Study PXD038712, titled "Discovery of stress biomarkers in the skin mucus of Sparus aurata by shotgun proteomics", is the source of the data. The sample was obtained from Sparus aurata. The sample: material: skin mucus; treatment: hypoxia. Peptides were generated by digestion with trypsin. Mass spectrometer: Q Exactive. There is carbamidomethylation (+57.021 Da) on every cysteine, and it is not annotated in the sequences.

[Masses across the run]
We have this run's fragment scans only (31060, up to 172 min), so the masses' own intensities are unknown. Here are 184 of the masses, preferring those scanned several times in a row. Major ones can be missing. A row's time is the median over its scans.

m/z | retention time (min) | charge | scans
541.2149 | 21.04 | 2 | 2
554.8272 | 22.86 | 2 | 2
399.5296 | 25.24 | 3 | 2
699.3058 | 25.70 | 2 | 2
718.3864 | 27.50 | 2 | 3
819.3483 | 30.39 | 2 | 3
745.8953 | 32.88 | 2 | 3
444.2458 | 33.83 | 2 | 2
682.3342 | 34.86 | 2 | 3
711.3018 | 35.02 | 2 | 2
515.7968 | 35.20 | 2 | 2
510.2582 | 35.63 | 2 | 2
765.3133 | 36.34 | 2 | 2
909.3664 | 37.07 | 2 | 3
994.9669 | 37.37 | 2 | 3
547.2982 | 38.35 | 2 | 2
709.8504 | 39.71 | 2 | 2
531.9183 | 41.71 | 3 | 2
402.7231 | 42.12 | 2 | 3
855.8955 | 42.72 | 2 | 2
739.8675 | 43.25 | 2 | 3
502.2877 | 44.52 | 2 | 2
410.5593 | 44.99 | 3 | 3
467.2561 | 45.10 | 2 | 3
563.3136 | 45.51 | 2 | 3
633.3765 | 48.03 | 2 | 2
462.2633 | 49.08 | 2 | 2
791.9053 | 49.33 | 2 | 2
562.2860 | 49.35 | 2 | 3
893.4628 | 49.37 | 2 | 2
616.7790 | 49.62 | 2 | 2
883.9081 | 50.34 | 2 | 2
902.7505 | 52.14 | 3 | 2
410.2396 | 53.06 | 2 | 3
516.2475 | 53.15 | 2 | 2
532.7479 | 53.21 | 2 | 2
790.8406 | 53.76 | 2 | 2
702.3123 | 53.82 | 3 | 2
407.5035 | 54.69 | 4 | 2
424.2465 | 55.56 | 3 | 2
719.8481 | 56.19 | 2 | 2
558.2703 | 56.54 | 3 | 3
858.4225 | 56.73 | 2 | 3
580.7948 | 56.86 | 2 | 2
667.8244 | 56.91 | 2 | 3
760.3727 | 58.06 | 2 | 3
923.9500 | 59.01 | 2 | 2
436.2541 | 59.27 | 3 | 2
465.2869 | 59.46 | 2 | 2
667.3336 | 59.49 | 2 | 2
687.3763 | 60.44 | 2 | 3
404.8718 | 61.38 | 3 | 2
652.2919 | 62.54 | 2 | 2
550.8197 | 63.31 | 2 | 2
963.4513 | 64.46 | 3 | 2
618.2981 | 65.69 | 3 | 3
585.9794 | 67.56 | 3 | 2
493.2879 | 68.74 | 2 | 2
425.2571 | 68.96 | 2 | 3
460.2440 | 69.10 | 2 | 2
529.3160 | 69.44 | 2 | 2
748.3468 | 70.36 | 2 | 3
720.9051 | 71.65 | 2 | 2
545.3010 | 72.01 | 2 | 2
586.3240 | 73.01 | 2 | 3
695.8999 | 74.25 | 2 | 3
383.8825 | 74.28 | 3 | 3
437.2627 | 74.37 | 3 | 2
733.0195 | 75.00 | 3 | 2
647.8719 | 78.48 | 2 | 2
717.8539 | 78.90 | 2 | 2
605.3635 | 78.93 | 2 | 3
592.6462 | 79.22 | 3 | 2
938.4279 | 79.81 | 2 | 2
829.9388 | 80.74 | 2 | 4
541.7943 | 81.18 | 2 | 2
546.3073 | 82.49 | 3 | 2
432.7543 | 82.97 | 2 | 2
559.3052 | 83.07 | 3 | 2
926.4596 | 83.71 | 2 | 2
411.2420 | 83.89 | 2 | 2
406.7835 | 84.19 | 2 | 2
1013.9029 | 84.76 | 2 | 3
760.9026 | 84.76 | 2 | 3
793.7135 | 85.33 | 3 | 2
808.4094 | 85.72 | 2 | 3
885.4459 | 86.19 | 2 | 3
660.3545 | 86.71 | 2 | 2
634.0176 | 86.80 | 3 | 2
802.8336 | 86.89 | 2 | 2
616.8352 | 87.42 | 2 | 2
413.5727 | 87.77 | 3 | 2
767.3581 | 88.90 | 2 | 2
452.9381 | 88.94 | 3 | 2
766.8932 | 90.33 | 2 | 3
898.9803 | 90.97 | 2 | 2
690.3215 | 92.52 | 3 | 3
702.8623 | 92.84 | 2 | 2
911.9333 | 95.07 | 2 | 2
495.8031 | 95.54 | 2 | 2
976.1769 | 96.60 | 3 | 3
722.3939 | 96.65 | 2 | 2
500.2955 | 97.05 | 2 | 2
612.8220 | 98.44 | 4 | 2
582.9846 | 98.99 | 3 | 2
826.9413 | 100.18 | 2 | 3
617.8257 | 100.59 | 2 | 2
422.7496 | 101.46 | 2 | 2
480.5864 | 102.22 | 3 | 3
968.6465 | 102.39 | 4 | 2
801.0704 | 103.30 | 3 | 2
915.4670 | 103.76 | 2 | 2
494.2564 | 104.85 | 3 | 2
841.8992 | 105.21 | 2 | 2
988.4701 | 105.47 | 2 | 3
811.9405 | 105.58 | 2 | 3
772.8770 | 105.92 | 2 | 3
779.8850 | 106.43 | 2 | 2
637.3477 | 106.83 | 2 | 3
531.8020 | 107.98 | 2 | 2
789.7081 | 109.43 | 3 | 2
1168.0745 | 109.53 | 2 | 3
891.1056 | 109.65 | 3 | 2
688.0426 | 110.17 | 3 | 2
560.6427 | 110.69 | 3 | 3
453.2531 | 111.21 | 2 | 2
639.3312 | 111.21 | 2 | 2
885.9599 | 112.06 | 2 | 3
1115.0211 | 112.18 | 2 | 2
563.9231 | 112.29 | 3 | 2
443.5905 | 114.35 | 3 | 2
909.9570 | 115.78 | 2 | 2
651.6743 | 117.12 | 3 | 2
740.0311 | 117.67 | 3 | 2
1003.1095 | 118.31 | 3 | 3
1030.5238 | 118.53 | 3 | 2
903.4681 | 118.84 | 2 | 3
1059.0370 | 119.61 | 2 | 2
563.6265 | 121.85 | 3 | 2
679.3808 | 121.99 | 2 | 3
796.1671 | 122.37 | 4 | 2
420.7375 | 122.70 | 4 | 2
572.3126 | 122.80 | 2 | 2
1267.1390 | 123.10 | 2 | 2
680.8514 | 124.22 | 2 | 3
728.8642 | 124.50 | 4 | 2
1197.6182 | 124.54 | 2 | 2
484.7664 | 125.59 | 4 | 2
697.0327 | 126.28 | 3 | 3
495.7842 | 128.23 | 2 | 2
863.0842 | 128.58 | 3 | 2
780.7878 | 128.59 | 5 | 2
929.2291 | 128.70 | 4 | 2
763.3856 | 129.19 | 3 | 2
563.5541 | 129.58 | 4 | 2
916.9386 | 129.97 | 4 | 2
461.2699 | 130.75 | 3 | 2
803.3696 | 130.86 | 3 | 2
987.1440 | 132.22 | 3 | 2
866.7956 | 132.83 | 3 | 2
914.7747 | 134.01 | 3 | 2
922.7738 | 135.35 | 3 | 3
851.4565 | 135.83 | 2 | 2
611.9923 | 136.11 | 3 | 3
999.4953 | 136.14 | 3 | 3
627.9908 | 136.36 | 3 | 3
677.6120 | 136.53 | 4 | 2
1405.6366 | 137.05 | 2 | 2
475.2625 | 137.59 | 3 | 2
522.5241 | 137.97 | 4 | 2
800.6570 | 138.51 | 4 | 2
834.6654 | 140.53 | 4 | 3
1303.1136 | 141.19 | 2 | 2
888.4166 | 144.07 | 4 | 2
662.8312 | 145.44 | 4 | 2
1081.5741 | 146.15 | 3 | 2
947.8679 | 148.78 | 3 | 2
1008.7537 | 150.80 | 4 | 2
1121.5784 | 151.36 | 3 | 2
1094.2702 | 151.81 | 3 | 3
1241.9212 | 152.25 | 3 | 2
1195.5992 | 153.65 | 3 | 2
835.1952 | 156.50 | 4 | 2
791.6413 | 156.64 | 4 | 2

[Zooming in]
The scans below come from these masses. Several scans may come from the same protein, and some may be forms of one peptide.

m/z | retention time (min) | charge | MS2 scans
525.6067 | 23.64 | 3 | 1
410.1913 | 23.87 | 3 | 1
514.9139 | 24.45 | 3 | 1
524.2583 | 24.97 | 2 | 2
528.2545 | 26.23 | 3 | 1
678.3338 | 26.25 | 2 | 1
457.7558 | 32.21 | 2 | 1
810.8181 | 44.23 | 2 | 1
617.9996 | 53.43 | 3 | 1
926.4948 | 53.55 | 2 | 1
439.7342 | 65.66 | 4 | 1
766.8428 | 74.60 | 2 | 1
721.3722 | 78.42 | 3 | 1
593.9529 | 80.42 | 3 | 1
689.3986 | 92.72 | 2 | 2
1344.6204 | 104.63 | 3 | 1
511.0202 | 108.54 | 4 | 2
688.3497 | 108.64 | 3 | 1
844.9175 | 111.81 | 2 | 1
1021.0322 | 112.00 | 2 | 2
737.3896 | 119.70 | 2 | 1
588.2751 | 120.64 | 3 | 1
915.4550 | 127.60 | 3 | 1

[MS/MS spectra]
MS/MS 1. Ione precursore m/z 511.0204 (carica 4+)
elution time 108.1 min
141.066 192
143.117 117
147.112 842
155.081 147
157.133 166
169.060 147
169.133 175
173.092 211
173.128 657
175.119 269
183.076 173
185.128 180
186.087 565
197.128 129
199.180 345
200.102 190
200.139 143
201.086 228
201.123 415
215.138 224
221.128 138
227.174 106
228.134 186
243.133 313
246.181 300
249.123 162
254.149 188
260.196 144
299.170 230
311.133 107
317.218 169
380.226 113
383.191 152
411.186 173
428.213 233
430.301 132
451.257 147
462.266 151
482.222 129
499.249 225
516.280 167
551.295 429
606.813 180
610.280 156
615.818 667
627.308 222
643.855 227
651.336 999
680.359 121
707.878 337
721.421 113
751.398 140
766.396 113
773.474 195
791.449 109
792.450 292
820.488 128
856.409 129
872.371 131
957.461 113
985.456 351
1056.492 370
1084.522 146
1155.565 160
Identified fragments:
* 651.336 = y12²⁺
* 147.112 = y1
* 615.818 = y11²⁺
* 186.087 = b2
* 551.295 = y10²⁺
* 707.878 = y13²⁺
* 243.133 = int(LE)
* 246.181 = y2
* 428.213 = b4
* 299.170 = b3
* 201.086 = int(EA)
* 499.249 = b5
* 215.138 = int(LE-CO)
* 627.308 = b6
* 173.092 = int(EA-CO)
* 200.102 = int(AQ)
* 228.134 = int(NL)
* 606.813 = y11-H2O²⁺
* 185.128 = int(IA)
* 411.186 = b4-NH3
* 183.076 = int(EA-H2O)
* 317.218 = y3
* 157.133 = int(IA-CO)
* 610.280 = b6-NH3
* 169.060 = b2-NH3
* 451.257 = y8²⁺
* 200.139 = int(NL-CO)
* 430.301 = y4
* 482.222 = b5-NH3
Candidate sequences:
#1 ANLEAQIAEAEERGELAVK (prob. 0.99)
Protein: Keratin 5 (LOC115584555, A0A671UA90) (or a close relative)

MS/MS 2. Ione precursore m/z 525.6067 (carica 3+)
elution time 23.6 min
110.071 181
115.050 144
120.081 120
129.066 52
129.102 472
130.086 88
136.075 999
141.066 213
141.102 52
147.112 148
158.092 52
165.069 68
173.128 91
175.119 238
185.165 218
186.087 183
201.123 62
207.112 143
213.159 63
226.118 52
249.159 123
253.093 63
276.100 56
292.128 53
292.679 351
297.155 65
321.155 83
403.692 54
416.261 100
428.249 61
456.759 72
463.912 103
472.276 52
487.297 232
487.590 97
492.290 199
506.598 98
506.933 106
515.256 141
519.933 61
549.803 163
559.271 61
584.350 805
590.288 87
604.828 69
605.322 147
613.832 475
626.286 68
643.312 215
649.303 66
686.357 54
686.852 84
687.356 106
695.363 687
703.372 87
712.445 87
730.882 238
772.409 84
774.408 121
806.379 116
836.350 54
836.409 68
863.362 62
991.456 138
Identified fragments:
* 136.075 = Y immonium
* 584.350 = y5
* 695.363 = y11²⁺
* 613.832 = y10²⁺
* 292.679 = y5²⁺
* 175.119 = y1
* 730.882 = y12²⁺
* 487.297 = y4
* 492.290 = y8²⁺
* 186.087 = b3
* 549.803 = y9²⁺
* 605.322 = y10-NH3²⁺
* 115.050 = b2
* 515.256 = int(DRDK)
* 991.456 = b9
* 506.933 = y13³⁺ M+1
* 687.356 = y11-NH3²⁺ M+1
* 463.912 = y11³⁺
* 416.261 = y3
* 506.598 = y13³⁺
* 487.590 = y12³⁺
* 712.445 = y6
* 686.852 = y11-NH3²⁺
* 604.828 = y10-H2O²⁺
* 297.155 = int(PAQ)
* 863.362 = b8
* 519.933 = precursor-NH3³⁺
* 686.357 = y11-H2O²⁺
* 292.128 = int(YQ)
* 158.092 = a3
* 129.066 = int(GA)
Candidate sequences:
#1 GGAYQDRDKPAQIR (prob. 0.99)
Protein: T-complex protein 1 subunit delta (CCT4, A0A671TEU4)

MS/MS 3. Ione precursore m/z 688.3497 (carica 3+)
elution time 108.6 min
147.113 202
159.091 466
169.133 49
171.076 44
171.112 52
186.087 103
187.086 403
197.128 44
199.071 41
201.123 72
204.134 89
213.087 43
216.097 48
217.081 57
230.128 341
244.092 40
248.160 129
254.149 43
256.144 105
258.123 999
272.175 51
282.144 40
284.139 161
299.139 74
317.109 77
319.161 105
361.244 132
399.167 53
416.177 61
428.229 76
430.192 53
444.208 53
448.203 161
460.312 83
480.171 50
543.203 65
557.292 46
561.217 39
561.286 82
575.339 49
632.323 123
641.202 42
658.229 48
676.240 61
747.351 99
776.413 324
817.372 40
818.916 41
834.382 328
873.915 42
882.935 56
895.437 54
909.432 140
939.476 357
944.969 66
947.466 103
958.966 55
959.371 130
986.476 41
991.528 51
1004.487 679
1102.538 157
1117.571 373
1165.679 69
Identified fragments:
* 939.476 = y17²⁺
* 147.113 = y1
* 909.432 = b17²⁺
* 186.087 = b2
* 882.935 = y16²⁺
* 958.966 = b18²⁺
* 873.915 = b16²⁺
* 817.372 = b15²⁺
* 282.144 = b3-NH3
Candidate sequences:
#1 ANLEAQIAEAEERGELAVK with a sodium ion in place of a proton (+21.982 Da); the site is not settled (prob. 0.30)
#2 none of these (prob. 0.70)
Protein: Keratin 5 (LOC115584555, A0A671UA90) (or a close relative), if the peptide is right

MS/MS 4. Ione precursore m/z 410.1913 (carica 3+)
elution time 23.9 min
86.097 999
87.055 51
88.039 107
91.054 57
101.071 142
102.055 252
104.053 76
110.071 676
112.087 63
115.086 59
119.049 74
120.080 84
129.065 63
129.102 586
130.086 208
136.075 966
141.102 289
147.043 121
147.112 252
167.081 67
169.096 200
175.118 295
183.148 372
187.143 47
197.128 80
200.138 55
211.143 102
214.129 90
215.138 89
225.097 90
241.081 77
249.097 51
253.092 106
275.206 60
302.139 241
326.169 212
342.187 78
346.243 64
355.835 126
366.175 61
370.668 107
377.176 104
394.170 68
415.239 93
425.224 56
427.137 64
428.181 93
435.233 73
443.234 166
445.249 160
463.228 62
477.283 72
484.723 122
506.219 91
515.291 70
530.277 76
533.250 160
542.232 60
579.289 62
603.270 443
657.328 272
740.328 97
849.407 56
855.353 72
Identified fragments:
* 86.097 = L/I immonium
* 136.075 = Y immonium
* 110.071 = H immonium
* 603.270 = y5
* 183.148 = int(PI-CO)
* 175.118 = y1
* 102.055 = E immonium
* 302.139 = y5²⁺
* 326.169 = int(PID)
* 533.250 = y9²⁺
* 355.835 = y9³⁺
* 484.723 = y8²⁺
* 88.039 = D immonium
* 370.668 = y6²⁺
* 253.092 = int(DH)
* 377.176 = y3
* 211.143 = int(PI)
* 740.328 = y6
* 428.181 = y7²⁺
* 506.219 = y4
* 225.097 = int(DH-CO)
* 855.353 = y7
* 112.087 = R-NH3 immonium
* 463.228 = int(PIDH)
* 366.175 = int(IDH)
Candidate sequences:
#1 YPIDHPESDR (prob. 0.99)
Protein: Grass carp reovirus (GCRV)-induced gene 2i (A0A671XFE0)

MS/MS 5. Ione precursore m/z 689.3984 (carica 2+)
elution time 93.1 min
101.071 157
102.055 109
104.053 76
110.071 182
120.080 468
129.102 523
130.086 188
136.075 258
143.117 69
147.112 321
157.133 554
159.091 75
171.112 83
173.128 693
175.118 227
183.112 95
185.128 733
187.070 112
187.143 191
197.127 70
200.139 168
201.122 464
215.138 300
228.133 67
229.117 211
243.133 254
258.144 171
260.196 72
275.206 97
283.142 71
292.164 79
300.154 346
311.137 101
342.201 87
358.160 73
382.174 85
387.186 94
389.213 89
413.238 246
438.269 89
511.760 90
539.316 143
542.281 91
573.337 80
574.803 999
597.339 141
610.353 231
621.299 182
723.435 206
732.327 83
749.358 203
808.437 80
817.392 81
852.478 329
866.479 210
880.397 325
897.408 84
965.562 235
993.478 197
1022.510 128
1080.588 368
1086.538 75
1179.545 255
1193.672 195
Identified fragments:
* 185.128 = b2
* 157.133 = a2
* 129.102 = y1-H2O
* 1080.588 = y9
* 300.154 = int(ALD)
* 852.478 = y7
* 147.112 = y1
* 136.075 = Y immonium
* 413.238 = b4
* 965.562 = y8
* 610.353 = y5
* 723.435 = y6
* 1193.672 = y10
* 130.086 = y1-NH3
* 539.316 = y4
* 597.339 = y10²⁺
* 102.055 = E immonium
* 275.206 = y2
* 438.269 = y3
* 342.201 = int(LDI)
* 358.160 = int(DIE)
Candidate sequences:
#1 LALDIEIATYKK (prob. 0.90)
Protein: Keratin 5 (LOC115584555, A0A671UA90) (or a close relative)

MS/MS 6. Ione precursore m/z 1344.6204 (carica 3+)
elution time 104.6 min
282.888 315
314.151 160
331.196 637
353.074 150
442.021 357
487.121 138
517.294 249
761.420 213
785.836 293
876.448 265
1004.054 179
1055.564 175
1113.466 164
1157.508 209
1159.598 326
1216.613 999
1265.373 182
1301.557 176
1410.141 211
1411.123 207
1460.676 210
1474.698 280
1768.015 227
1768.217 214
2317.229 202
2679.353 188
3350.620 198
Identified fragments:
* 1216.613 = y12
* 331.196 = y3
* 1159.598 = y11
* 1474.698 = y14
* 876.448 = y8
* 517.294 = y5
* 761.420 = y7
* 1410.141 = y26²⁺
* 314.151 = b3-H2O
Candidate sequences:
#1 MSLSSSTSETTVTTKEEEDNNGNLEEGPSVDMLSVSPK at M+2 (prob. 0.55)
#2 none of these (prob. 0.45)
Protein: ADP-ribosylation factor GTPase-activating protein 3 (ARFGAP3, A0A671VU95), if the peptide is right

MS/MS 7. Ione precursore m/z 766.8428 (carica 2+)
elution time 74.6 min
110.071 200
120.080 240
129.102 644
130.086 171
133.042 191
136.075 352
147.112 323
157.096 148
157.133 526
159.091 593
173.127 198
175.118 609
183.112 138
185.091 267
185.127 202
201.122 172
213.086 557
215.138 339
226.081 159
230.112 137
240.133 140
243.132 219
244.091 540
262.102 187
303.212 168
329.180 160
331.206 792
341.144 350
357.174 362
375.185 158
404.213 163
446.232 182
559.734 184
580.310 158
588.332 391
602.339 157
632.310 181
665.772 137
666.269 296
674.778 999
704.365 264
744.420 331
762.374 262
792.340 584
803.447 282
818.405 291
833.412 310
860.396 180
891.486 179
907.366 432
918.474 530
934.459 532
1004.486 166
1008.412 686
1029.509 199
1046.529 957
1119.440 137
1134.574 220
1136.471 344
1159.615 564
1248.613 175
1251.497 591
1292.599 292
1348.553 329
Identified fragments:
* 674.778 = y11²⁺
* 331.206 = y3
* 1008.412 = y8
* 175.118 = y1
* 159.091 = W immonium
* 1251.497 = y10
* 792.340 = y6
* 157.133 = a2
* 907.366 = y7
* 341.144 = int(PDQ)
* 1136.471 = y9
* 1348.553 = y11
* 666.269 = y11-NH3²⁺
* 185.127 = b2
* 133.042 = C(cam) immonium
* 559.734 = y9-H2O²⁺
* 446.232 = y4
* 632.310 = y5
* 665.772 = y11-H2O²⁺
* 1119.440 = y9-NH3
Candidate sequences:
#1 ALPDQTDCWDGVR (prob. 0.99)
Protein: Thymocyte nuclear protein 1 (THYN1, A0A671WS41)

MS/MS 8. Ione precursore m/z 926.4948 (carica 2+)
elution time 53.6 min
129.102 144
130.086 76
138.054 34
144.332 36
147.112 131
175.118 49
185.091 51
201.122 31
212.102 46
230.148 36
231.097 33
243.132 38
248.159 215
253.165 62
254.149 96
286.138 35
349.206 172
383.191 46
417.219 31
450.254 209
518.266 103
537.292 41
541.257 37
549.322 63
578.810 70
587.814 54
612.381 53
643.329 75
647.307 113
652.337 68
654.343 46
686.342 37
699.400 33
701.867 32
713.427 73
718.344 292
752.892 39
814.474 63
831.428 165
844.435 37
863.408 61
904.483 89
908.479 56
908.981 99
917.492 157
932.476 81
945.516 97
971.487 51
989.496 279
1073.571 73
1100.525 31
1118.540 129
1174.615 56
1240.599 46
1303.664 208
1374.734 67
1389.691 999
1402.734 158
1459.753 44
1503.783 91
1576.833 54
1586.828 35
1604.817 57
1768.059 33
Identified fragments:
* 248.159 = y2
* 450.254 = y4
* 1303.664 = b11
* 349.206 = y3
* 1402.734 = b12
* 917.492 = precursor-H2O²⁺
* 129.102 = y1-H2O
* 147.112 = y1
* 945.516 = b8
* 1503.783 = b13
* 130.086 = y1-NH3
* 643.329 = b11-H2O²⁺
* 713.427 = b6
* 1073.571 = b9
* 578.810 = b10-H2O²⁺
* 652.337 = b11²⁺
* 1374.734 = a12
* 549.322 = y5
* 814.474 = b7
* 253.165 = b2-NH3
* 1604.817 = b14
* 1174.615 = b10
* 587.814 = b10²⁺
* 1576.833 = a14
* 612.381 = b5
* 1240.599 = y11
* 537.292 = b9²⁺
* 844.435 = b15-H2O²⁺
* 230.148 = y2-H2O
* 1586.828 = b14-H2O
* 231.097 = int(TE)
* 701.867 = b12²⁺
* 201.122 = int(VT)
Candidate sequences:
#1 LRTQITTMQTEVTTTK (prob. 0.99)
Protein: POF1B helix-loop-helix domain-containing protein (pof1b, A0A671VT07)

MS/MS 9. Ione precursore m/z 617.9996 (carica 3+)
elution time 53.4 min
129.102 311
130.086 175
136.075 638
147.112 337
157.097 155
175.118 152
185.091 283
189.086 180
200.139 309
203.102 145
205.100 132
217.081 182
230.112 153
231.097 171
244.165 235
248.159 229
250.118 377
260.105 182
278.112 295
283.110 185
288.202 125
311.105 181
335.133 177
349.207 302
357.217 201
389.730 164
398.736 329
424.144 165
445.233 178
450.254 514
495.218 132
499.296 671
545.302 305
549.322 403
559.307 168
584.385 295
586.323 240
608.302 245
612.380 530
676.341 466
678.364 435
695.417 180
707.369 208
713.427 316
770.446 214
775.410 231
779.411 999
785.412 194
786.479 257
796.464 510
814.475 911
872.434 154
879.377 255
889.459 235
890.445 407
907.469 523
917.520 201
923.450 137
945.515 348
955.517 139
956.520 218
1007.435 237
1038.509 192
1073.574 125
The same neutral mass as scan 8, in a different charge state and at about the same time. The peaks in common include scan 8's b7, b8, b9, y1, y2, y3, y4 and y5.
Identified fragments:
* 779.411 = y7
* 814.475 = b7
* 499.296 = b4
* 612.380 = b5
* 907.469 = y8
* 450.254 = y4
* 796.464 = b7-H2O
* 678.364 = y6
* 890.445 = y8-NH3
* 549.322 = y5
* 945.515 = b8
* 147.112 = y1
* 398.736 = b7-H2O²⁺
* 713.427 = b6
* 129.102 = y1-H2O
* 349.207 = y3
* 584.385 = a5
* 185.091 = int(TT-H2O)
* 786.479 = a7
* 889.459 = y8-H2O
* 248.159 = y2
* 357.217 = b6²⁺
* 917.520 = a8
* 1038.509 = y9
* 260.105 = int(MQ)
* 695.417 = b6-H2O
* 445.233 = y8-H2O²⁺
* 130.086 = y1-NH3
* 231.097 = int(TE)
* 230.112 = int(TQ)
* 203.102 = int(TT)
* 1073.574 = b9
Candidate sequences:
#1 LRTQITTMQTEVTTTK (prob. 0.99)
Protein: POF1B helix-loop-helix domain-containing protein (pof1b, A0A671VT07)

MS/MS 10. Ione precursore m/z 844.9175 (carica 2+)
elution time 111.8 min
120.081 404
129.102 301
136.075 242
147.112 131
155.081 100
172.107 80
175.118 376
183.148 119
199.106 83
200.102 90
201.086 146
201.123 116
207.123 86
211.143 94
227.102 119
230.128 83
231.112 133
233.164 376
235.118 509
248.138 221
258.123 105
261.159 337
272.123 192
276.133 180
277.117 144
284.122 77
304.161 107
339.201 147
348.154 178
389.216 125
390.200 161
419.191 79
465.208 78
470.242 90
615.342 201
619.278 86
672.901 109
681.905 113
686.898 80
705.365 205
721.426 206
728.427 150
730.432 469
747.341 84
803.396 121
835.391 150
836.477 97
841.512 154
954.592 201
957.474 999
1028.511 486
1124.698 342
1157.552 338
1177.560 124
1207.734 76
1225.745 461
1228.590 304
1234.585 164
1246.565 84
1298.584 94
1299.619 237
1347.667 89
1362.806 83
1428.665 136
Identified fragments:
* 957.474 = y7
* 1028.511 = y8
* 120.081 = F immonium
* 233.164 = a2
* 175.118 = y1
* 1157.552 = y9
* 261.159 = b2
* 1228.590 = y10
* 1299.619 = y11
* 272.123 = int(EAA)
* 348.154 = int(FEA)
* 390.200 = b3
* 339.201 = int(PIQ)
* 1428.665 = y12
* 304.161 = y2
* 619.278 = y4
* 747.341 = y5
* 419.191 = int(FEAA)
Candidate sequences:
#1 IFEAAEAPIQWEER (prob. 0.99)
Protein: a variant or close relative of Isocitrate dehydrogenase [NAD] subunit, mitochondrial (IDH3A, A0A671UN86)

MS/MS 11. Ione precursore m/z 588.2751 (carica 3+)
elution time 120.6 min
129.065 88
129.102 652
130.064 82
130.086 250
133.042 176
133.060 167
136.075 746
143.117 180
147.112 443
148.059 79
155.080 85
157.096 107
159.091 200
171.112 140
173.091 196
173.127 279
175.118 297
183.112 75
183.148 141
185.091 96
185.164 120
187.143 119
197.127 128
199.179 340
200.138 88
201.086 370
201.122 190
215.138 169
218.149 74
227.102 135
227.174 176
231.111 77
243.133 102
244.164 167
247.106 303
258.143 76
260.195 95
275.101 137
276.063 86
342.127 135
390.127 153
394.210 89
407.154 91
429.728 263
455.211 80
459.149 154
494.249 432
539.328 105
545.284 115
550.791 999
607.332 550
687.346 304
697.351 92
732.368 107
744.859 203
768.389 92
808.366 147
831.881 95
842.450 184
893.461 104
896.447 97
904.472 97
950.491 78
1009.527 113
Identified fragments:
* 550.791 = y9²⁺
* 136.075 = Y immonium
* 607.332 = y10²⁺
* 494.249 = y8²⁺
* 687.346 = y11²⁺
* 247.106 = a2
* 175.118 = y1
* 429.728 = y7²⁺
* 744.859 = y12²⁺
* 133.042 = C(cam) immonium
* 390.127 = b3
* 275.101 = b2
* 394.210 = y6²⁺
Candidate sequences:
#1 (-17.03)-QYDCLLEAVRENNR (prob. 0.99)
Protein: POF1B helix-loop-helix domain-containing protein (pof1b, A0A671VT07)
Probable second peptide in the scan: AEVPEDILQAWAQHR (3+), giving b2 201.086, y5 697.351, y6 768.389, y7 896.447, y8 1009.527

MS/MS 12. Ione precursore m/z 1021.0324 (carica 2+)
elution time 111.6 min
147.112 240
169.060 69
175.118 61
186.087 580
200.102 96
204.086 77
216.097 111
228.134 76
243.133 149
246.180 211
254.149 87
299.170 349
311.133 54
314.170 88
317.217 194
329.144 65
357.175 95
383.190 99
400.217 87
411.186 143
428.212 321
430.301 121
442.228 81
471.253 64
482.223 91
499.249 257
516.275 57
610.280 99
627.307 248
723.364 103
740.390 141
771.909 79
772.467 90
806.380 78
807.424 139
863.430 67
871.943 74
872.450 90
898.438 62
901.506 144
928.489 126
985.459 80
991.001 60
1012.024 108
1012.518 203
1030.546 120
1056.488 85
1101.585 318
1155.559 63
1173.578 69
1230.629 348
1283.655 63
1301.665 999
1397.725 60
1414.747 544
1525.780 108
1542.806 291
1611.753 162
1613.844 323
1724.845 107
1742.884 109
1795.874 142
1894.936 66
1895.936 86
The same neutral mass as scan 1, in a different charge state, but 4 min later. The peaks in common include scan 1's b3, b4, b5, b6, y1, y2, y3 and y4.
Identified fragments:
* 1301.665 = y12
* 186.087 = b2
* 1414.747 = y13
* 299.170 = b3
* 1230.629 = y11
* 1613.844 = y15
* 428.212 = b4
* 1101.585 = y10
* 1542.806 = y14
* 499.249 = b5
* 627.307 = b6
* 147.112 = y1
* 246.180 = y2
* 1012.518 = precursor-NH3²⁺
* 317.217 = y3
* 1611.753 = b15
* 243.133 = int(LE)
* 901.506 = y8
* 411.186 = b4-NH3
* 1795.874 = b17
* 740.390 = b7
* 807.424 = y15²⁺
* 928.489 = y17²⁺
* 430.301 = y4
* 1030.546 = y9
* 1742.884 = y16
* 1012.024 = precursor-H2O²⁺
* 1525.780 = y14-NH3
* 1724.845 = b16
* 723.364 = b7-NH3
* 610.280 = b6-NH3
* 200.102 = int(AQ)
* 357.175 = int(NLE)
* 482.223 = b5-NH3
* 772.467 = y7
* 872.450 = y16²⁺ M+1
* 314.170 = int(LEA)
* 400.217 = a4
* 1895.936 = b18 M+1
* 442.228 = int(LEAQ)
* 771.909 = y14²⁺
* 806.380 = b15²⁺
* 228.134 = int(NL)
* 871.943 = y16²⁺
* 169.060 = b2-NH3
* 863.430 = y16-NH3²⁺
* 1894.936 = b18
* 329.144 = int(EAQ)
* 471.253 = a5
* 1283.655 = y12-H2O
* 898.438 = b17²⁺
* 1397.725 = y13-NH3
* 311.133 = int(EAQ-H2O)
Candidate sequences:
#1 ANLEAQIAEAEERGELAVK (prob. 0.99)
Protein: Keratin 5 (LOC115584555, A0A671UA90) (or a close relative)

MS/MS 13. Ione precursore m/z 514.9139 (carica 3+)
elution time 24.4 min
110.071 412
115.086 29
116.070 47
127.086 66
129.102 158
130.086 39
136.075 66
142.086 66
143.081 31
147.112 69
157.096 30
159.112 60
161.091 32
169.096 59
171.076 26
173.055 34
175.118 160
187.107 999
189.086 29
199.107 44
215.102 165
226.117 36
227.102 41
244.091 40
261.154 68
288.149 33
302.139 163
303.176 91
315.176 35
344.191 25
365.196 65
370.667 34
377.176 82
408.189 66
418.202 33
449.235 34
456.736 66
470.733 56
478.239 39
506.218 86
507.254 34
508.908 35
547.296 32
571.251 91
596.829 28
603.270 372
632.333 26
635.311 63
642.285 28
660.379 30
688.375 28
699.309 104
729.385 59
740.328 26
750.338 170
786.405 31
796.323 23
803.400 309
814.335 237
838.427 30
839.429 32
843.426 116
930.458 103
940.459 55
Compared with scan 4, this peptide measures about 314.17 Da heavier. Recurring here: scan 4's y1, y3, y4, y5, y5²⁺, y6 and y6²⁺.
Identified fragments:
* 110.071 = H immonium
* 603.270 = y5
* 803.400 = b7
* 302.139 = y5²⁺
* 175.118 = y1
* 506.218 = y4
* 377.176 = y3
* 136.075 = Y immonium
* 470.733 = b8²⁺
* 940.459 = b8
* 478.239 = b4
* 508.908 = precursor-H2O³⁺
* 315.176 = b3
* 370.667 = y6²⁺
* 288.149 = b5²⁺
* 660.379 = a6
* 688.375 = b6
* 740.328 = y6
Candidate sequences:
#1 ASRYPIDHPESDR (prob. 0.99)
Protein: Grass carp reovirus (GCRV)-induced gene 2i (A0A671XFE0)
Probable second peptide in the scan: DVDGAYM(+15.99)NK (2+), giving y1 147.112, b2 215.102, y2 261.154, y3 408.189, y4 571.251, y5 642.285, y6 699.309, y7 814.335

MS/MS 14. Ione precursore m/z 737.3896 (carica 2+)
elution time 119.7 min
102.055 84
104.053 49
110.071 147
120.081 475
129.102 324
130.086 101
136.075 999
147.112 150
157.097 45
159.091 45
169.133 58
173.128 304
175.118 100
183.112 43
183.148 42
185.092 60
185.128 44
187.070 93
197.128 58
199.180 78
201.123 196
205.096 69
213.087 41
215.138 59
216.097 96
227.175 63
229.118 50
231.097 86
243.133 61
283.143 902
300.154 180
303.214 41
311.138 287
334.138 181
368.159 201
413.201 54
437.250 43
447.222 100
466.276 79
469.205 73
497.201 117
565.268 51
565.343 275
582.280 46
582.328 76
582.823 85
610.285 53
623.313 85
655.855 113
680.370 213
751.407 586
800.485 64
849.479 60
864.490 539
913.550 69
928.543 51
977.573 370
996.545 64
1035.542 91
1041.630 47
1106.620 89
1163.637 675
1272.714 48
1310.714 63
Identified fragments:
* 136.075 = Y immonium
* 283.143 = a2
* 1163.637 = y10
* 751.407 = y6
* 864.490 = y7
* 120.081 = F immonium
* 977.573 = y8
* 129.102 = y1-H2O
* 311.138 = b2
* 565.343 = y4
* 680.370 = y5
* 368.159 = b3
* 334.138 = int(FGE)
* 300.154 = int(GEL)
* 147.112 = y1
* 497.201 = b4
* 655.855 = y11²⁺
* 130.086 = y1-NH3
* 447.222 = int(FGEL)
* 187.070 = int(GE)
* 1106.620 = y9
* 102.055 = E immonium
* 466.276 = y3
* 199.180 = int(LL-CO)
* 582.328 = y10²⁺
* 469.205 = a4
* 205.096 = int(FG)
* 1310.714 = y11
* 227.175 = int(LL)
* 243.133 = int(EL)
* 215.138 = int(EL-CO)
* 610.285 = b5
* 185.128 = int(LA)
* 303.214 = y2
Candidate sequences:
#1 YFGELLADVYRK (prob. 0.99)
Protein: POF1B helix-loop-helix domain-containing protein (pof1b, A0A671VT07)

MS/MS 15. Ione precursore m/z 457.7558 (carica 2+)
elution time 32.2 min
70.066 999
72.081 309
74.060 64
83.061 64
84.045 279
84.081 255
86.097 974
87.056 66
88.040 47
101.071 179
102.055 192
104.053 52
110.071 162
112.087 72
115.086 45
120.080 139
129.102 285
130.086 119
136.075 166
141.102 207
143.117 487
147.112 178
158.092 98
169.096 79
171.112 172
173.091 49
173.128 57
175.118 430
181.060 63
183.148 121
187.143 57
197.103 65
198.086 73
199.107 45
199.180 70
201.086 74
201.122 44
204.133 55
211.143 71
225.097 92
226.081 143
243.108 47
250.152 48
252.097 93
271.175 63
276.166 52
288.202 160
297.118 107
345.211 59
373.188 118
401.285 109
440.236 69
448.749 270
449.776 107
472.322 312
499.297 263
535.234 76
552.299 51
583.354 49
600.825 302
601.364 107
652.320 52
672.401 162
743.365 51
Identified fragments:
* 86.097 = L/I immonium
* 175.118 = y1
* 472.322 = y4
* 84.045 = E-H2O immonium
* 448.749 = precursor-H2O²⁺
* 102.055 = E immonium
* 101.071 = a1
* 672.401 = y6
* 288.202 = y2
* 226.081 = b2-NH3
* 401.285 = y3
* 297.118 = b3-NH3
* 601.364 = y5
* 158.092 = y1-NH3
* 225.097 = b2-H2O
* 112.087 = R-NH3 immonium
* 87.056 = N immonium
* 271.175 = y2-NH3
* 583.354 = y5-H2O
* 243.108 = b2
Candidate sequences:
#1 QNAEAILR (prob. 0.99)
Protein: Grass carp reovirus (GCRV)-induced gene 2i (A0A671XFE0)

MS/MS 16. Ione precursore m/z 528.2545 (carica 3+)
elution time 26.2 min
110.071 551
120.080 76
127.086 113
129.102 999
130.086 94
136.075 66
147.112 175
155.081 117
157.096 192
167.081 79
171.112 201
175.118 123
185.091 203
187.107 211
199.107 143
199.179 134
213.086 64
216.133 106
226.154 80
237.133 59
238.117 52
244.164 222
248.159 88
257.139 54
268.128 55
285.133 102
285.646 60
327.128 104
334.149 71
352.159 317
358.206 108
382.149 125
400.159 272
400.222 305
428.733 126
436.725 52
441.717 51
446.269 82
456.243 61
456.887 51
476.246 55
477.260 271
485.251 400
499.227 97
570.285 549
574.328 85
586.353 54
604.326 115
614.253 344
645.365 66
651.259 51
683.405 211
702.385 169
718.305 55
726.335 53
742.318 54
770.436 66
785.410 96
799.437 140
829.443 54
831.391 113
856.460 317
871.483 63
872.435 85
Identified fragments:
* 129.102 = y1-H2O
* 110.071 = H immonium
* 570.285 = y5
* 485.251 = y9²⁺
* 614.253 = b5
* 352.159 = b3
* 400.159 = int(HFD)
* 244.164 = y2
* 187.107 = a2
* 147.112 = y1
* 358.206 = y3
* 327.128 = int(PDN)
* 499.227 = b4
* 785.410 = y7
* 130.086 = y1-NH3
* 872.435 = y8
* 226.154 = y2-H2O
* 120.080 = F immonium
* 334.149 = b3-H2O
* 285.646 = y5²⁺
* 476.246 = y9-H2O²⁺
* 436.725 = y8²⁺
* 456.887 = y12³⁺
Candidate sequences:
#1 DVHFDPSSKPDNPK (prob. 0.99)
Protein: Thymocyte nuclear protein 1 (THYN1, A0A671WS41)

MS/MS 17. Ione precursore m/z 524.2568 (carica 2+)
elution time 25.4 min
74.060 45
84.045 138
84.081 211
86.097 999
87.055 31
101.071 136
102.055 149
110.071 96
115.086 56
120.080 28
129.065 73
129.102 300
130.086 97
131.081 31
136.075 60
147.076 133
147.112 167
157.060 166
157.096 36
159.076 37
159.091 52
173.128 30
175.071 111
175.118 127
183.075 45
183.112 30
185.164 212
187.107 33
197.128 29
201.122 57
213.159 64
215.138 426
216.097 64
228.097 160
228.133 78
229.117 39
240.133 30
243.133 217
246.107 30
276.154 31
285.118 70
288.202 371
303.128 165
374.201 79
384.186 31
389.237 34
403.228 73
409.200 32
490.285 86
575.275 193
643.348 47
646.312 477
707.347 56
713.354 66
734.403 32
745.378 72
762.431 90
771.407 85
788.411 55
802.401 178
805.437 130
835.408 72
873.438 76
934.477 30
Identified fragments:
* 86.097 = L/I immonium
* 646.312 = y6
* 288.202 = y2
* 129.102 = int(GV-CO)
* 575.275 = y5
* 802.401 = y8
* 157.060 = b2-H2O
* 303.128 = b4
* 228.097 = b3-H2O
* 101.071 = int(AG-CO)
* 147.076 = a2
* 175.118 = y1
* 175.071 = b2
* 228.133 = int(AGV)
* 873.438 = y9
* 403.228 = y3
* 129.065 = int(AG)
* 745.378 = y7
* 285.118 = b4-H2O
* 216.097 = int(SAG)
* 201.122 = int(DL-CO)
* 229.117 = int(DL)
* 159.076 = int(SA)
* 157.096 = int(GV)
* 131.081 = int(SA-CO)
* 384.186 = b5-H2O
* 246.107 = b3
Candidate sequences:
#1 SSAGVAGDDLR (prob. 0.99)
Protein: Keratin 5 (LOC115584555, A0A671UA90) (or a close relative)

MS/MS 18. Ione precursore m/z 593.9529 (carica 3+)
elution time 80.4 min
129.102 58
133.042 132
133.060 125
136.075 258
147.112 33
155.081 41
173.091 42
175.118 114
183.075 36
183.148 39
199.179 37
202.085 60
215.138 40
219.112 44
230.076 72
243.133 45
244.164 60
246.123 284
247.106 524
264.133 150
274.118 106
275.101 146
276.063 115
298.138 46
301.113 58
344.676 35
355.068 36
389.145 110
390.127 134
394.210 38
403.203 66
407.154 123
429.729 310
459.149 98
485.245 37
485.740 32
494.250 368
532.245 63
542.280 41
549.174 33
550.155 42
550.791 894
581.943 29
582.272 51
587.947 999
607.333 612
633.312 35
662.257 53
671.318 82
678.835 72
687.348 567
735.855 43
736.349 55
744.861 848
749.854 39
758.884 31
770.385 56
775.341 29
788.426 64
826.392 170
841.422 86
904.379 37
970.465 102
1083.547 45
Relative to scan 11, the neutral mass is about 17.03 Da heavier. Recurring here: scan 11's y1, y6²⁺, y7²⁺, y8²⁺, y9²⁺, y10²⁺, y11²⁺ and y12²⁺. Moved by the same mass: scan 11's b3 to 407.154.
Identified fragments:
* 587.947 = precursor-H2O³⁺
* 550.791 = y9²⁺
* 744.861 = y12²⁺
* 607.333 = y10²⁺
* 687.348 = y11²⁺
* 494.250 = y8²⁺
* 429.729 = y7²⁺
* 136.075 = Y immonium
* 826.392 = y13²⁺
* 264.133 = a2
* 275.101 = b2-NH3
* 390.127 = b3-NH3
* 133.042 = C(cam) immonium
* 407.154 = b3
* 276.063 = int(DC)
* 175.118 = y1
* 389.145 = b3-H2O
* 274.118 = b2-H2O
* 970.465 = y8-NH3
* 841.422 = y7-NH3
* 671.318 = y5-NH3
* 678.835 = y11-NH3²⁺
* 403.203 = y3
* 532.245 = y4
* 770.385 = y6-NH3
* 736.349 = y12-NH3²⁺
* 662.257 = b5-H2O
* 1083.547 = y9-NH3
* 243.133 = int(LE)
* 735.855 = y12-H2O²⁺
* 550.155 = b4-NH3
* 542.280 = y9-NH3²⁺
* 215.138 = int(LE-CO)
* 394.210 = y6²⁺
* 904.379 = b7-H2O
* 485.245 = y8-H2O²⁺
* 344.676 = y5²⁺
* 549.174 = b4-H2O
* 485.740 = y8-NH3²⁺
* 775.341 = b6-H2O
Candidate sequences:
#1 QYDCLLEAVRENNR (prob. 0.99)
Protein: POF1B helix-loop-helix domain-containing protein (pof1b, A0A671VT07)

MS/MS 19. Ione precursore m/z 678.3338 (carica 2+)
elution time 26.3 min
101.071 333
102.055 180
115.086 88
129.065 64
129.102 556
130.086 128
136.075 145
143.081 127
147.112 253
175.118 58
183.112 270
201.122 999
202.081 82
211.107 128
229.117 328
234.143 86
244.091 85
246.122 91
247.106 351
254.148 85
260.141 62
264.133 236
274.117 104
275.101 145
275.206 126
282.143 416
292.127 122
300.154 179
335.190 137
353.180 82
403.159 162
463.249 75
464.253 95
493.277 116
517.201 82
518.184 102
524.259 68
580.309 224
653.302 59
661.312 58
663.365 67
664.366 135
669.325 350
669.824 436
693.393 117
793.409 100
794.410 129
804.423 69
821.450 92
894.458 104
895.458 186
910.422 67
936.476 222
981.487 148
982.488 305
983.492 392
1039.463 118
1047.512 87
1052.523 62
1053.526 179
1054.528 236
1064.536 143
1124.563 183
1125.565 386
Identified fragments:
* 129.102 = y1-H2O
* 669.824 = precursor-NH3²⁺
* 282.143 = y5-NH3²⁺
* 669.325 = precursor-H2O²⁺
* 101.071 = a1
* 147.112 = y1
* 264.133 = a2
* 580.309 = y5
* 936.476 = y8
* 403.159 = b3-NH3
* 275.101 = b2-NH3
* 136.075 = Y immonium
* 1064.536 = y9
* 130.086 = y1-NH3
* 275.206 = y2
* 292.127 = b2
* 693.393 = y6
* 493.277 = y4
* 274.117 = b2-H2O
* 518.184 = b4-NH3
* 821.450 = y7
* 1047.512 = y9-NH3
* 517.201 = b4-H2O
* 804.423 = y7-NH3
* 524.259 = y9-NH3²⁺
Candidate sequences:
#1 QYQDQLSSMKK (prob. 0.99)
Protein: POF1B helix-loop-helix domain-containing protein (pof1b, A0A671VT07)

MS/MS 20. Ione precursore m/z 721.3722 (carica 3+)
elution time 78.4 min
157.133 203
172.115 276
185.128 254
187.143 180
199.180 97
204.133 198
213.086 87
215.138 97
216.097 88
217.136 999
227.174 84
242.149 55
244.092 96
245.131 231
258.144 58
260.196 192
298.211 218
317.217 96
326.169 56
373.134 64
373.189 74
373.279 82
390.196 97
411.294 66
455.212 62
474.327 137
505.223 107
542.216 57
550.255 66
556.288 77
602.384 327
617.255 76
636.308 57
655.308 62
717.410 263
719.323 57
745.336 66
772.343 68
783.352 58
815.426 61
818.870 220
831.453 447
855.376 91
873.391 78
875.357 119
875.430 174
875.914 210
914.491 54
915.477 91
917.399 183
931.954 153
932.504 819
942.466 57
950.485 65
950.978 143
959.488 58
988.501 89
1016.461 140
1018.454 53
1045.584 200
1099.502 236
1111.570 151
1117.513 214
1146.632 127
Identified fragments:
* 217.136 = a2
* 932.504 = y9
* 831.453 = y8
* 602.384 = y6
* 717.410 = y7
* 1099.502 = b10-H2O
* 245.131 = b2
* 1117.513 = b10
* 1045.584 = y10
* 260.196 = y2
* 917.399 = b8
* 187.143 = y3²⁺
* 950.978 = y18-NH3²⁺
* 1016.461 = b9
* 474.327 = y4
* 1146.632 = y11
* 215.138 = int(TI)
* 199.180 = int(IL-CO)
* 244.092 = int(QD)
* 915.477 = y9-NH3
* 216.097 = int(TN)
* 227.174 = int(IL)
* 373.279 = y3
* 617.255 = b5
* 373.189 = b3
* 772.343 = b14-NH3²⁺
* 550.255 = b10-H2O²⁺
* 950.485 = y18-H2O²⁺
* 373.134 = int(QDE)
* 959.488 = y18²⁺
* 258.144 = int(EK)
* 242.149 = int(IQ)
* 914.491 = y9-H2O
Candidate sequences:
#1 MIQDEKGDVTITNDGATILK (prob. 0.99)
Protein: T-complex protein 1 subunit delta (CCT4, A0A671TEU4)

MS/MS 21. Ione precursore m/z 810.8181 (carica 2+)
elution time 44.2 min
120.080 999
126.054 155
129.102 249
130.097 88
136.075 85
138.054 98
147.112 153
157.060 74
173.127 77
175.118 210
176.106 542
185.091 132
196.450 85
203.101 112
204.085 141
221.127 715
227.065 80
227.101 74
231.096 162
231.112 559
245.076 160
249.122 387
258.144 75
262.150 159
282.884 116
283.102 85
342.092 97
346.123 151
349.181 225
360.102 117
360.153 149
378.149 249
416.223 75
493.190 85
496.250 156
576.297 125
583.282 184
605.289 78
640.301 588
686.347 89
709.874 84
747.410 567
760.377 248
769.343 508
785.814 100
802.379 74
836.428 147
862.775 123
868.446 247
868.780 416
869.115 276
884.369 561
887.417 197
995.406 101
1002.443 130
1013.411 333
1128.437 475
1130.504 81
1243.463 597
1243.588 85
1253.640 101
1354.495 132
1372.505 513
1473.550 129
Identified fragments:
* 120.080 = F immonium
* 221.127 = a2
* 1243.463 = y11
* 640.301 = y6
* 884.369 = y8
* 231.112 = b2-H2O
* 1372.505 = y12
* 769.343 = y7
* 1128.437 = y10
* 249.122 = b2
* 1013.411 = y9
* 349.181 = y3
* 175.118 = y1
* 583.282 = y5
* 231.096 = int(TE)
* 245.076 = int(ED)
* 262.150 = y2
* 496.250 = y4
* 346.123 = int(TED)
* 360.153 = b3-H2O
* 1354.495 = y12-H2O
* 1473.550 = y13
* 360.102 = int(EDD)
* 203.101 = int(TE-CO)
* 995.406 = y9-H2O
* 342.092 = int(EDD-H2O)
* 493.190 = b4
* 227.065 = int(ED-H2O)
Candidate sequences:
#1 FTEDDEDEGSFSSR (prob. 0.99)
Protein: ADP-ribosylation factor GTPase-activating protein 3 (ARFGAP3, A0A671VU95)

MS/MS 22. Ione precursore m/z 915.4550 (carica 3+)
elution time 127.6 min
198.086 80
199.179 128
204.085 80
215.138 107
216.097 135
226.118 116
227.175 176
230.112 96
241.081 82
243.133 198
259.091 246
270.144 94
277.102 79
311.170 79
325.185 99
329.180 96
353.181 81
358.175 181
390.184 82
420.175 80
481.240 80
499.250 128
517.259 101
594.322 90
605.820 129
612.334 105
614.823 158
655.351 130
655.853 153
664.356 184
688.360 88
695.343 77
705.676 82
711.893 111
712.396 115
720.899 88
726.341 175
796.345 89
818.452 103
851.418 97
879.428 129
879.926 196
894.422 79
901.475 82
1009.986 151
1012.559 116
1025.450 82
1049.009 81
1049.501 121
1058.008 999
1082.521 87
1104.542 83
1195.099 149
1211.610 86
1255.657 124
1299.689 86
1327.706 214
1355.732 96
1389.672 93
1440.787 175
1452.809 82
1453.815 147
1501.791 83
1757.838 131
Identified fragments:
* 1058.008 = y19²⁺
* 879.926 = y16²⁺ M+1
* 358.175 = int(PPY)
* 726.341 = y5
* 1757.838 = y16
* 879.428 = y16²⁺
* 499.250 = b5-H2O
* 1049.501 = y19-NH3²⁺
* 215.138 = b2
* 612.334 = b6-H2O
* 517.259 = b5
* 325.185 = b3-H2O
* 1082.521 = y9
* 1049.009 = y19-H2O²⁺
Candidate sequences:
#1 ITQSSLPPYPSGSPIHALGDWETYK (prob. 0.90)
Protein: Rho GTPase activating protein 12a (LOC115573374, A0A671X3X5)
Probable second peptide in the scan: QSLFVSRPGGGAAVLLEE (2+), giving b2 216.097, y2 277.102, b3 329.180, y3 390.184, b7 818.452, y13 1255.657, b14 1327.706, b15 1440.787, y15 1501.791

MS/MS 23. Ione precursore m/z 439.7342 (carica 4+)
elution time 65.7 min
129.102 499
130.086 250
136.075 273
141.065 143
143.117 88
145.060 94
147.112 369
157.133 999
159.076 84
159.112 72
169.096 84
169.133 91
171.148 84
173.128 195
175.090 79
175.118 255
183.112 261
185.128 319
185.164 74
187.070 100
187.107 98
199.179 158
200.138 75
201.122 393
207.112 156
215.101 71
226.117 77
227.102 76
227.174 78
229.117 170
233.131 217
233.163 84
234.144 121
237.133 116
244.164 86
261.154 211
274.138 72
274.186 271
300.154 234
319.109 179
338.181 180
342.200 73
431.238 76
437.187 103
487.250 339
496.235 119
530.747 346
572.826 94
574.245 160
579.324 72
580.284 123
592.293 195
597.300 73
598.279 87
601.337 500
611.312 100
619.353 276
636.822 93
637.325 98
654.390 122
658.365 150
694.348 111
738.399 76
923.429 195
Identified fragments:
* 157.133 = a2
* 129.102 = y1-H2O
* 147.112 = y1
* 530.747 = y10²⁺
* 487.250 = y4
* 185.128 = b2
* 130.086 = y1-NH3
* 300.154 = int(LAD)
* 261.154 = y2
* 923.429 = y9
* 580.284 = y11²⁺
* 637.325 = y12²⁺ M+1
* 636.822 = y12²⁺
* 598.279 = y5-NH3
* 342.200 = int(DIL)
* 597.300 = y5-H2O
Candidate sequences:
#1 ALADILVHGGGHQPENK (prob. 0.99)
Protein: Rho GTPase activating protein 12a (LOC115573374, A0A671X3X5)

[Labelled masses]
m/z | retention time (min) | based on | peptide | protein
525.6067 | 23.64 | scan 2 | GGAYQDRDKPAQIR | CCT4
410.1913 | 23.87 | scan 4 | YPIDHPESDR | Grass carp reovirus (GCRV)-induced gene 2i (A0A671XFE0)
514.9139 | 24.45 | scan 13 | ASRYPIDHPESDR | Grass carp reovirus (GCRV)-induced gene 2i (A0A671XFE0)
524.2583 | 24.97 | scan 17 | SSAGVAGDDLR | Keratin 5 (A0A671UA90) (or a close relative)
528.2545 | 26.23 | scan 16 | DVHFDPSSKPDNPK | THYN1
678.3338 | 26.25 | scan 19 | QYQDQLSSMKK | pof1b
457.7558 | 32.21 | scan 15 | QNAEAILR | Grass carp reovirus (GCRV)-induced gene 2i (A0A671XFE0)
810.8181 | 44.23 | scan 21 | FTEDDEDEGSFSSR | ARFGAP3
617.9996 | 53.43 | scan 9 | LRTQITTMQTEVTTTK | pof1b
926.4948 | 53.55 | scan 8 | LRTQITTMQTEVTTTK | pof1b
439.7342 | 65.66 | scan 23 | ALADILVHGGGHQPENK | Rho GTPase activating protein 12a (A0A671X3X5)
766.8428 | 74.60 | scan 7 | ALPDQTDCWDGVR | THYN1
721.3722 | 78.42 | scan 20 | MIQDEKGDVTITNDGATILK | CCT4
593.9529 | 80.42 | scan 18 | QYDCLLEAVRENNR | pof1b
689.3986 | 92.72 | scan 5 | LALDIEIATYKK | Keratin 5 (A0A671UA90) (or a close relative)
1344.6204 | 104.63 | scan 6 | MSLSSSTSETTVTTKEEEDNNGNLEEGPSVDMLSVSPK at M+2 (uncertain) | ARFGAP3, if the peptide is right
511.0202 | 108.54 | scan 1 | ANLEAQIAEAEERGELAVK | Keratin 5 (A0A671UA90) (or a close relative)
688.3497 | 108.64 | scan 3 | ANLEAQIAEAEERGELAVK, carrying a sodium ion in place of a proton (+21.982 Da) at an undetermined site (only a guess) | Keratin 5 (A0A671UA90) (or a close relative), if the peptide is right
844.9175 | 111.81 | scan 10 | IFEAAEAPIQWEER | a variant or close relative of IDH3A
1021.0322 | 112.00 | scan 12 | ANLEAQIAEAEERGELAVK | Keratin 5 (A0A671UA90) (or a close relative)
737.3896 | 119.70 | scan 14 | YFGELLADVYRK | pof1b
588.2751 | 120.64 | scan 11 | (-17.03)-QYDCLLEAVRENNR | pof1b
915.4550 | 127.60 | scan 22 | ITQSSLPPYPSGSPIHALGDWETYK | Rho GTPase activating protein 12a (A0A671X3X5)

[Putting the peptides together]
- Scans 1, 5, 12 and 17: 3 peptides of Keratin 5 (LOC115584555, A0A671UA90). These scans cover residues 358-368, 396-414 and 449-460 of its 561 residues. Scan 3 may belong here too.
- Scans 2 and 20: 2 peptides of T-complex protein 1 subunit delta (CCT4, A0A671TEU4). These scans cover residues 23-36 and 62-81 of its 541 residues.
- Scans 4, 13 and 15: 3 peptides of Grass carp reovirus (GCRV)-induced gene 2i (A0A671XFE0). These scans cover residues 156-163 and 187-199 of its 275 residues.
- Scans 7 and 16: 2 peptides of Thymocyte nuclear protein 1 (THYN1, A0A671WS41). These scans cover residues 82-94 and 144-157 of its 225 residues.
- Scans 8, 9, 11, 14, 18 and 19: 4 peptides of POF1B helix-loop-helix domain-containing protein (pof1b, A0A671VT07). These scans cover residues 5-16, 125-138, 212-222 and 231-246 of its 348 residues.
- Scans 22 and 23: 2 peptides of Rho GTPase activating protein 12a (LOC115573374, A0A671X3X5). These scans cover residues 161-177 and 256-280 of its 892 residues.